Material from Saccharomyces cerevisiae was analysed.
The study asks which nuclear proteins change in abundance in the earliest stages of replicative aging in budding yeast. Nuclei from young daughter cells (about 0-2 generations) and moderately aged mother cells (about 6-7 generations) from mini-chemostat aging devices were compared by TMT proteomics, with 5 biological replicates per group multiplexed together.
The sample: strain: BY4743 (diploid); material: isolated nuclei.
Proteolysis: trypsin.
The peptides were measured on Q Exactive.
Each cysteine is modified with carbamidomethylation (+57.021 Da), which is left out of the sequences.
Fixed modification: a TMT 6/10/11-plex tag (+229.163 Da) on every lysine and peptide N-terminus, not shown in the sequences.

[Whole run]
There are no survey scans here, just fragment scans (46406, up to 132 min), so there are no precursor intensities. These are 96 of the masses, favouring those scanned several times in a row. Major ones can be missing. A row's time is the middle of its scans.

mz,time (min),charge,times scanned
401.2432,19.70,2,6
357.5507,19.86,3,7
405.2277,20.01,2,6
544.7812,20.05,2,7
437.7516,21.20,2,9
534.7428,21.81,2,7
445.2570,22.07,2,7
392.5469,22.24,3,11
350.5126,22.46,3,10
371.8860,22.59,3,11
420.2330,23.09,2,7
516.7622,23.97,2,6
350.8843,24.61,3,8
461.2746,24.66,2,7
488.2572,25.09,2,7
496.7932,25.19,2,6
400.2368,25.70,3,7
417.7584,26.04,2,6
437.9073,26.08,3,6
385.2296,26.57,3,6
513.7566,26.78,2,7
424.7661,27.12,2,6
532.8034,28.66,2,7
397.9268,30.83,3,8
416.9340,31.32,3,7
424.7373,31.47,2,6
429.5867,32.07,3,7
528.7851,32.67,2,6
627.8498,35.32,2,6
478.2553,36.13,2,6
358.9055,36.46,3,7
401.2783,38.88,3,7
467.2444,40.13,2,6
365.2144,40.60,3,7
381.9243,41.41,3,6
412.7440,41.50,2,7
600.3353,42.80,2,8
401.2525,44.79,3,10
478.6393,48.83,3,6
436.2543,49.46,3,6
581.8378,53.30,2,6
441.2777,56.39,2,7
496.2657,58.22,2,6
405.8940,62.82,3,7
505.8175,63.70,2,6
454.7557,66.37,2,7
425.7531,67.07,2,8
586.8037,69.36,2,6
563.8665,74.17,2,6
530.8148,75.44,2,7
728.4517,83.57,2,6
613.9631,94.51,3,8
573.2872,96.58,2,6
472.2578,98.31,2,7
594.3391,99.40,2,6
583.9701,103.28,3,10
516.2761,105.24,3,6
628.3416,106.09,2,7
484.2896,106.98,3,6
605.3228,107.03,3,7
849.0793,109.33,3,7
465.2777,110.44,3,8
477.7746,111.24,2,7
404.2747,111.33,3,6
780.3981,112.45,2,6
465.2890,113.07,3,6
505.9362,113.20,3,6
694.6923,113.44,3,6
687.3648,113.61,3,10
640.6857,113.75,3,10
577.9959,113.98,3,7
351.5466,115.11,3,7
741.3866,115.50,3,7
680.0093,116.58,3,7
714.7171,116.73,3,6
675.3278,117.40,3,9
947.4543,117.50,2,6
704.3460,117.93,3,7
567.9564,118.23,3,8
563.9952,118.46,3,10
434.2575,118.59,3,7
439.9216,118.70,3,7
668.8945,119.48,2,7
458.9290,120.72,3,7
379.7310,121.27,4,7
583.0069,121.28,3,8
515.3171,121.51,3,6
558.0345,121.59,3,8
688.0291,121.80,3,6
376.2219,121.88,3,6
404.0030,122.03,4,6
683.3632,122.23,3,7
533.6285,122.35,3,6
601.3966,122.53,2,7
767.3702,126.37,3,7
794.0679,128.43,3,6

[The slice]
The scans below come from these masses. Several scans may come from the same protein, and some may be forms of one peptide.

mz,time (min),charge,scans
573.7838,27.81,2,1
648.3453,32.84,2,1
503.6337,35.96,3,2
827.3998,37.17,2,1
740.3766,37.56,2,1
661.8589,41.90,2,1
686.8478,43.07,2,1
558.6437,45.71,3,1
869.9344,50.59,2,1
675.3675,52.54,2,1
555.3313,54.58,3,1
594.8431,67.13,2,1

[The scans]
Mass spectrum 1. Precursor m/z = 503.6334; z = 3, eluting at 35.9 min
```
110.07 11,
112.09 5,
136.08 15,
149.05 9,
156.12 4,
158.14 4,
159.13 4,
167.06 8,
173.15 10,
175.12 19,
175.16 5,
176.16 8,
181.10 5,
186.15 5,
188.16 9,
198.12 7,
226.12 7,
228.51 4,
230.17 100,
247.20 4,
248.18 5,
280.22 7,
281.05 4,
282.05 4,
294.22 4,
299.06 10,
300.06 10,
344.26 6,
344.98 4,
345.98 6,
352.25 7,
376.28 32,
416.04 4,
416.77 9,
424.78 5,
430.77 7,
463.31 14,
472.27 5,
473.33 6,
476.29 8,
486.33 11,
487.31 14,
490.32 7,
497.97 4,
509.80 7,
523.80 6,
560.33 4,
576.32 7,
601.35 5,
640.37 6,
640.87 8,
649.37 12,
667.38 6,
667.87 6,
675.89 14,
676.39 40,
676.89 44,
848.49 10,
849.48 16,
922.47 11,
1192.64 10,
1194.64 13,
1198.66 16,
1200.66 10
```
Ranking:
#1 KGSEGESK, probability 90%
Protein: Translation initiation factor eIF2B subunit delta (GCD2, P12754)
Assigned peaks:
mz,ion
376.28,y1
463.31,y2
649.37,y4
922.47,y7
294.22,b1++
430.77,b4++
523.80,b6++
230.17,whole tag

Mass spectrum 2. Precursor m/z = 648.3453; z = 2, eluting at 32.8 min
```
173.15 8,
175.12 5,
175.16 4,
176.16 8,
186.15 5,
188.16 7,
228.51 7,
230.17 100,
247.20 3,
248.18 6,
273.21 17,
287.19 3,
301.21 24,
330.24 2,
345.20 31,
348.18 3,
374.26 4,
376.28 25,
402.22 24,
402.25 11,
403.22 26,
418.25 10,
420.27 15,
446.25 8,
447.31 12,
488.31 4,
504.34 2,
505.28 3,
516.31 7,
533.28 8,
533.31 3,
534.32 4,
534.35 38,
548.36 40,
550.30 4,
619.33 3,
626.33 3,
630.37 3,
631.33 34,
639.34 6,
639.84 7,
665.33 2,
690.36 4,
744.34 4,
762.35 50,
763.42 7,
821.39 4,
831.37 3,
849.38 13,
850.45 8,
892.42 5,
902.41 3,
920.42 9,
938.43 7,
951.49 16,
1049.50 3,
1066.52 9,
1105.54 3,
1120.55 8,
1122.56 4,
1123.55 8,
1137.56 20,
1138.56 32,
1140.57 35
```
Ranking:
#1 DTSNDSAK, probability 99%
Protein: Protein SCP160 (SCP160, P06105)
Assigned peaks:
mz,ion
376.28,y1
447.31,y2
534.35,y3
763.42,y5
850.45,y6
951.49,y7
345.20,b1
446.25,b2
533.28,b3
762.35,b5
849.38,b6
920.42,b7
744.34,b5-H2O
831.37,b6-H2O
902.41,b7-H2O
418.25,a2
505.28,a3
821.39,a6
892.42,a7
639.34,precursor-H2O++
639.84,precursor-NH3++
230.17,whole tag

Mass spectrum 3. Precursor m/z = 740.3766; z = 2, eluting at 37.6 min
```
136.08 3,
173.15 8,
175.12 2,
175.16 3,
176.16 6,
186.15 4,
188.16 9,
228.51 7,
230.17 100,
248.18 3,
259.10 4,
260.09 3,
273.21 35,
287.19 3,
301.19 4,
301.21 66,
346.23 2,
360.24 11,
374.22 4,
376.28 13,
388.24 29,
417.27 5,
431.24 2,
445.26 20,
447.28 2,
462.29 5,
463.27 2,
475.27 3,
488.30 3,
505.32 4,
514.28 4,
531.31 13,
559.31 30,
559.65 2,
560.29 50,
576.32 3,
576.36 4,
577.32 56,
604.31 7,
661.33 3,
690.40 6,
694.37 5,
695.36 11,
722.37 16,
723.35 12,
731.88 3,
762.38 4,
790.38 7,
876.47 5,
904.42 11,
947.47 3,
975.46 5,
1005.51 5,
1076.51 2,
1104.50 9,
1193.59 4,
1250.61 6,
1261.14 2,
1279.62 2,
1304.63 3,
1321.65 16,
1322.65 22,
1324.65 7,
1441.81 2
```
Ranking:
#1 GSTEGENAEK, probability 90%
Protein: Protein SCP160 (SCP160, P06105)
Assigned peaks:
mz,ion
376.28,y1
505.32,y2
576.36,y3
690.40,y4
876.47,y6
1005.51,y7
1193.59,y9
287.19,b1
374.22,b2
475.27,b3
604.31,b4
661.33,b5
790.38,b6
904.42,b7
975.46,b8
1104.50,b9
346.23,a2
447.28,a3
576.32,a4
762.38,a6
947.47,a8
1076.51,a9
731.88,precursor-NH3++
230.17,whole tag

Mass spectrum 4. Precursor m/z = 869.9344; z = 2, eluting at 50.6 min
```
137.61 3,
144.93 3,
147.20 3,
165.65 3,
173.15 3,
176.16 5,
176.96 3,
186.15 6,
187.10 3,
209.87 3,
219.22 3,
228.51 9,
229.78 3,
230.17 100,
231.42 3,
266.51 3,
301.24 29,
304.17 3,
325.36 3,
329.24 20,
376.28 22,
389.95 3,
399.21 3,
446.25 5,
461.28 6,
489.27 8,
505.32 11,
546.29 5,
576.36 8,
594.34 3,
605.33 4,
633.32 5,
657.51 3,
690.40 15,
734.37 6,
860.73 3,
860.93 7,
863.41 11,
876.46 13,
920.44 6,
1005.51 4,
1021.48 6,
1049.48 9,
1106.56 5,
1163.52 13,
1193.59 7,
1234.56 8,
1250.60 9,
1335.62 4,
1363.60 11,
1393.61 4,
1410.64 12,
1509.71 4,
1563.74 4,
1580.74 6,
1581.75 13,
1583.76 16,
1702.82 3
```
Against scan 3, this peptide measures about 259.12 Da heavier. Recurring here: scan 3's y1, y2, y3, y4, y6, y7 and y9. Moved by the same mass: scan 3's b3 to 734.37 (b5 here), b4 to 863.41 (b6 here), b5 to 920.44 (b7 here), b6 to 1049.48 (b8 here), b7 to 1163.52 (b9 here).
Ranking:
#1 VCGSTEGENAEK, probability 99%
Protein: Protein SCP160 (SCP160, P06105)
Assigned peaks:
mz,ion
376.28,y1
505.32,y2
576.36,y3
690.40,y4
876.46,y6
1005.51,y7
1106.56,y8
1193.59,y9
1250.60,y10
1410.64,y11
329.24,b1
489.27,b2
546.29,b3
633.32,b4
734.37,b5
863.41,b6
920.44,b7
1049.48,b8
1163.52,b9
1234.56,b10
1363.60,b11
1393.61,y11-NH3
301.24,a1
461.28,a2
605.33,a4
1021.48,a8
860.93,precursor-H2O++
230.17,whole tag

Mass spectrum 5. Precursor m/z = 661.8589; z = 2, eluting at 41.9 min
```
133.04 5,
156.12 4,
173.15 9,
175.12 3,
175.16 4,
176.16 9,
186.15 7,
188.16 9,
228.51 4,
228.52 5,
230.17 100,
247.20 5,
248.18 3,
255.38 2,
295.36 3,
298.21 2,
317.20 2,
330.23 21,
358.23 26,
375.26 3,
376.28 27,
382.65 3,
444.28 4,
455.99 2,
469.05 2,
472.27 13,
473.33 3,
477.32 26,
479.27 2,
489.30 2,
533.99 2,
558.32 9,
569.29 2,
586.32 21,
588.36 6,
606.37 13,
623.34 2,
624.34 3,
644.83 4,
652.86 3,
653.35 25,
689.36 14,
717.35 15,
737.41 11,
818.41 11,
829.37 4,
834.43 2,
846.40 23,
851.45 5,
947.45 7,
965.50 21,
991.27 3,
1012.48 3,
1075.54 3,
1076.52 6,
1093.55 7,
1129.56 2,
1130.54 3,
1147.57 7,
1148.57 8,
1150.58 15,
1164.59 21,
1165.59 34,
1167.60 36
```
Ranking:
#1 QNNMETK, probability 99%
Protein: Protein SCP160 (SCP160, P06105)
Assigned peaks:
mz,ion
376.28,y1
477.32,y2
606.37,y3
737.41,y4
851.45,y5
965.50,y6
358.23,b1
472.27,b2
586.32,b3
717.35,b4
846.40,b5
947.45,b6
588.36,y3-H2O
834.43,y5-NH3
569.29,b3-NH3
829.37,b5-NH3
330.23,a1
444.28,a2
558.32,a3
689.36,a4
818.41,a5
652.86,precursor-H2O++
653.35,precursor-NH3++
230.17,whole tag

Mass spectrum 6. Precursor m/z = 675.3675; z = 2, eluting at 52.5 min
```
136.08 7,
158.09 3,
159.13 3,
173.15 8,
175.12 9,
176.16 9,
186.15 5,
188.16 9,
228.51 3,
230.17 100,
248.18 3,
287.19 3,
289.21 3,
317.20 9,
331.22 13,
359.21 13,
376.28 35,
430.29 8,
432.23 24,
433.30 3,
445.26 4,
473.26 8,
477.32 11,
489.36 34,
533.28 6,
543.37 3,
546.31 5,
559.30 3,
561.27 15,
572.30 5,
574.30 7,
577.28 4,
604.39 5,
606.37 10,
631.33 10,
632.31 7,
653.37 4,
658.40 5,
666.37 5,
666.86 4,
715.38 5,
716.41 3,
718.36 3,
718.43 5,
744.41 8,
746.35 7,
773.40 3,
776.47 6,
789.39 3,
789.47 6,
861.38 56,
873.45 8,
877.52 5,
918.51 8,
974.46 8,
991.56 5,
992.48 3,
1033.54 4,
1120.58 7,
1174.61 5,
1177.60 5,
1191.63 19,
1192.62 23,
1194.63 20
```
Ranking:
#1 SDEANDIK, probability 99%
Protein: Protein SCP160 (SCP160, P06105)
Assigned peaks:
mz,ion
376.28,y1
489.36,y2
604.39,y3
718.43,y4
789.47,y5
918.51,y6
1033.54,y7
317.20,b1
432.23,b2
561.27,b3
632.31,b4
746.35,b5
861.38,b6
974.46,b7
289.21,a1
533.28,a3
718.36,a5
666.37,precursor-H2O++
666.86,precursor-NH3++
230.17,whole tag

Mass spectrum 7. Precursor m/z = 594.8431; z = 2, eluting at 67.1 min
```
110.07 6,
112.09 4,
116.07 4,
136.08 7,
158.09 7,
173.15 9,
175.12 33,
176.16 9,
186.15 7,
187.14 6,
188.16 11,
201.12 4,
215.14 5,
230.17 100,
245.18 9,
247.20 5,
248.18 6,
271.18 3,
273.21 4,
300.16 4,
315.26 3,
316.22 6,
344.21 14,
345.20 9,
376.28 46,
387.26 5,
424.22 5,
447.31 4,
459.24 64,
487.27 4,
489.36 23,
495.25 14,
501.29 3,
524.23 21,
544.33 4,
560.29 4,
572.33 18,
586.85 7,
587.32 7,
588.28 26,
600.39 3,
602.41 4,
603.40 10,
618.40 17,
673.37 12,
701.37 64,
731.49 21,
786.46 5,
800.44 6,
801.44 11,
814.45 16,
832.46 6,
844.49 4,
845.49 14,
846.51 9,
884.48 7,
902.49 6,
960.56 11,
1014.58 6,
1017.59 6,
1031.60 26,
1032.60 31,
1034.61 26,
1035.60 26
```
Ranking:
#1 DNEIVTIR, probability 90%
Protein: Protein SCP160 (SCP160, P06105)
Assigned peaks:
mz,ion
175.12,y1
844.49,y7
345.20,b1
459.24,b2
588.28,b3
701.37,b4
800.44,b5
1014.58,b7
158.09,y1-NH3
271.18,y2-NH3
560.29,a3
673.37,a4
112.09,R-NH3 immonium
230.17,whole tag

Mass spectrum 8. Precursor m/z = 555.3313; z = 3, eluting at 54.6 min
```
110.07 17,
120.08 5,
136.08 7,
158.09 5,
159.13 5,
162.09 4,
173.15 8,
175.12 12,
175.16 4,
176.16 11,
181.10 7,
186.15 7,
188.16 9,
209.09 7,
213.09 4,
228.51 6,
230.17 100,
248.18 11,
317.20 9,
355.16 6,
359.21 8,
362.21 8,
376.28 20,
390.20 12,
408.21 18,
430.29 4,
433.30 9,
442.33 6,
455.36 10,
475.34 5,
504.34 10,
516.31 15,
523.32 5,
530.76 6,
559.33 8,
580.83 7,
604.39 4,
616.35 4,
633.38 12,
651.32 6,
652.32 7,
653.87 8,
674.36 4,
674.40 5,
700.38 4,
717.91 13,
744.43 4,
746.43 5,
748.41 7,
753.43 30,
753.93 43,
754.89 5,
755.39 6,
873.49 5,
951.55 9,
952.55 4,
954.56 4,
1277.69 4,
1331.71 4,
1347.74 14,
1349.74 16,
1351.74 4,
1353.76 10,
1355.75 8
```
Ranking:
#1 SLEKDEAGK, probability 99%
Protein: Glutamine--tRNA ligase (GLN4, P13188)
Assigned peaks:
mz,ion
376.28,y1
433.30,y2
504.34,y3
633.38,y4
748.41,y5
674.40,y8++
317.20,b1
430.29,b2
559.33,b3
516.31,b5++
580.83,b6++
616.35,b7++
230.17,whole tag

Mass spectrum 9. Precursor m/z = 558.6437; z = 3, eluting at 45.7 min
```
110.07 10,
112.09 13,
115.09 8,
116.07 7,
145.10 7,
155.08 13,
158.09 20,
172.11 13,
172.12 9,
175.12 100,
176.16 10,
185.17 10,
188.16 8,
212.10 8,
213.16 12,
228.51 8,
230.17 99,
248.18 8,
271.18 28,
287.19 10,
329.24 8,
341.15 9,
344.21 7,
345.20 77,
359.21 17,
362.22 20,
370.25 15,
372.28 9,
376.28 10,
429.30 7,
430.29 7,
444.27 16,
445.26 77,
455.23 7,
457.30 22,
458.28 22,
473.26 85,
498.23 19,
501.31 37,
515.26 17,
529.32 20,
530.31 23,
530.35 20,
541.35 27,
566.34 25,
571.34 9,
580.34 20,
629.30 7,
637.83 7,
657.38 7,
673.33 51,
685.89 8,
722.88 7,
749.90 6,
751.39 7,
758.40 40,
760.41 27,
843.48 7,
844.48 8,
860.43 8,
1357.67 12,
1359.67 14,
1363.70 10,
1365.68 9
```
Ranking:
#1 GIKEDGTPGGER, probability 98%
Protein: Glutamine--tRNA ligase (GLN4, P13188)
Assigned peaks:
mz,ion
175.12,y1
515.26,y5
673.33,y7
637.83,y10++
287.19,b1
501.31,b5++
580.34,b7++
657.38,b9++
685.89,b10++
158.09,y1-NH3
498.23,y5-NH3
571.34,b7-H2O++
372.28,a2
212.10,internal-PGG
341.15,internal-PGGE
112.09,R-NH3 immonium
230.17,whole tag

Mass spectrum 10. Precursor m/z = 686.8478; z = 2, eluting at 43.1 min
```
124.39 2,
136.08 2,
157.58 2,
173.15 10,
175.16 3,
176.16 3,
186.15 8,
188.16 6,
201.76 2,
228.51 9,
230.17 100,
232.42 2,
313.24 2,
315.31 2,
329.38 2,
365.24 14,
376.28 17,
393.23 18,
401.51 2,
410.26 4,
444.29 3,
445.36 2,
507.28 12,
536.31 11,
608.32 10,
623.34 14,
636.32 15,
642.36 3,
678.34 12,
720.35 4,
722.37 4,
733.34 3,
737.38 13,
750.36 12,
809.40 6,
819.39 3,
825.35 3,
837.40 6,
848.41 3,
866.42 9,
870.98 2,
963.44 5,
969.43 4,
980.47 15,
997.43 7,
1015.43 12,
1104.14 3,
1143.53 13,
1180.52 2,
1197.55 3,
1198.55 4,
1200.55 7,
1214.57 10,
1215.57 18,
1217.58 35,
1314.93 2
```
Ranking:
#1 YNENSCK, probability 99%
Protein: U3 small nucleolar RNA-associated protein 13 (UTP13, Q05946)
Assigned peaks:
mz,ion
376.28,y1
536.31,y2
623.34,y3
737.38,y4
866.42,y5
980.47,y6
393.23,b1
507.28,b2
636.32,b3
750.36,b4
837.40,b5
997.43,b6
720.35,y4-NH3
848.41,y5-H2O
963.44,y6-NH3
733.34,b4-NH3
819.39,b5-H2O
365.24,a1
608.32,a3
722.37,a4
809.40,a5
969.43,a6
678.34,precursor-NH3++
136.08,Y immonium
230.17,whole tag

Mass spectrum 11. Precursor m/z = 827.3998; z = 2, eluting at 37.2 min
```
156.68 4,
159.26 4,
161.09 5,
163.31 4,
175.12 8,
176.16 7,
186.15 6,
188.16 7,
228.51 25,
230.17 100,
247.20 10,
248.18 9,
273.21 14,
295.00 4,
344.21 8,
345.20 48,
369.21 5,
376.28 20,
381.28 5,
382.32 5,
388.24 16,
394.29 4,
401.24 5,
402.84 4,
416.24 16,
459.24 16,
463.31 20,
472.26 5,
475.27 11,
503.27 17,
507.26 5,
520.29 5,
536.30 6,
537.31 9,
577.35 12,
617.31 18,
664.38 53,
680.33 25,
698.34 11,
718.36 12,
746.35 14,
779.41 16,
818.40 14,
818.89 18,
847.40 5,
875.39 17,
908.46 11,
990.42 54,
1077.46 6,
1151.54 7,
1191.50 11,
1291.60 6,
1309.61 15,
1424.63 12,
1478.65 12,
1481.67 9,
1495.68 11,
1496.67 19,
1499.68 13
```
Ranking:
#1 DASNEEDSNSK, probability 99%
Protein: Translation initiation factor eIF2B subunit delta (GCD2, P12754)
Assigned peaks:
mz,ion
376.28,y1
463.31,y2
577.35,y3
664.38,y4
779.41,y5
908.46,y6
1151.54,y8
1309.61,y10
345.20,b1
416.24,b2
503.27,b3
617.31,b4
746.35,b5
875.39,b6
990.42,b7
1077.46,b8
1191.50,b9
1291.60,y10-H2O
388.24,a2
475.27,a3
718.36,a5
847.40,a6
818.40,precursor-H2O++
818.89,precursor-NH3++
230.17,whole tag

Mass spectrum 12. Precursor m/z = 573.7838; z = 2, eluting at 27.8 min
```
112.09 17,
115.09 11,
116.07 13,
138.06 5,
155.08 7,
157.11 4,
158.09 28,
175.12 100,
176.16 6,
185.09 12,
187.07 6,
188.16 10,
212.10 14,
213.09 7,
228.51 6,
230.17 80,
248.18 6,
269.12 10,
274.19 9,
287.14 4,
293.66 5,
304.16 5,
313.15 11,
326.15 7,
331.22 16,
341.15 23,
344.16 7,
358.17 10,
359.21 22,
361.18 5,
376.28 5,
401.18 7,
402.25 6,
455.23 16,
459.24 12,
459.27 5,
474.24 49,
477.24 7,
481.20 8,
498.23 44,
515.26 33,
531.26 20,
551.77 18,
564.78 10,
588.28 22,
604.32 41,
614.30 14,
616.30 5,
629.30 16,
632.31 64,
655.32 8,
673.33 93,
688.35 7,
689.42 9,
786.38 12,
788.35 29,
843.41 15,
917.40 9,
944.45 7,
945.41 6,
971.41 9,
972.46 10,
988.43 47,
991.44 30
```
Relative to scan 9, this peptide measures about 527.36 Da lighter. The peaks in common include scan 9's y1, y5 and y7.
Ranking:
#1 EDGTPGGER, probability 99%
Protein: Glutamine--tRNA ligase (GLN4, P13188)
Assigned peaks:
mz,ion
175.12,y1
304.16,y2
361.18,y3
515.26,y5
616.30,y6
673.33,y7
788.35,y8
359.21,b1
474.24,b2
531.26,b3
632.31,b4
786.38,b6
843.41,b7
972.46,b8
157.11,y1-H2O
158.09,y1-NH3
287.14,y2-NH3
344.16,y3-NH3
401.18,y4-NH3
498.23,y5-NH3
655.32,y7-H2O
614.30,b4-H2O
331.22,a1
604.32,a4
944.45,a8
564.78,precursor-H2O++
155.08,internal-PG
187.07,internal-GE
212.10,internal-PGG
313.15,internal-GTPG
341.15,internal-PGGE
112.09,R-NH3 immonium
230.17,whole tag

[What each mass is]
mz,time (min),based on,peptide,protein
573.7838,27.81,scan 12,EDGTPGGER,GLN4
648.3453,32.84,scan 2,DTSNDSAK,SCP160
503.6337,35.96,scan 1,KGSEGESK,GCD2
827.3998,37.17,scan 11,DASNEEDSNSK,GCD2
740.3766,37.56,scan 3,GSTEGENAEK,SCP160
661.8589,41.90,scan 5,QNNMETK,SCP160
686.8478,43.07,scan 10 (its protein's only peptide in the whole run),YNENSCK,UTP13 (rests on one peptide)
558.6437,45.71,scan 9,GIKEDGTPGGER,GLN4
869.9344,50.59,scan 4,VCGSTEGENAEK,SCP160
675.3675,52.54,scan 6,SDEANDIK,SCP160
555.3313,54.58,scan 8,SLEKDEAGK,GLN4
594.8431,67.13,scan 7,DNEIVTIR,SCP160

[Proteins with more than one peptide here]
- Scans 1 and 11: 2 peptides of Translation initiation factor eIF2B subunit delta (GCD2, P12754). These scans cover residues 580-598 of its 651 residues.
- Scans 2, 3, 4, 5, 6 and 7: 6 peptides of Protein SCP160 (SCP160, P06105). These scans cover residues 454-461, 556-562, 751-758, 1066-1077 and 1122-1129 of its 1222 residues.
- Scans 8, 9 and 12: 3 peptides of Glutamine--tRNA ligase (GLN4, P13188). These scans cover residues 358-369 and 652-660 of its 809 residues.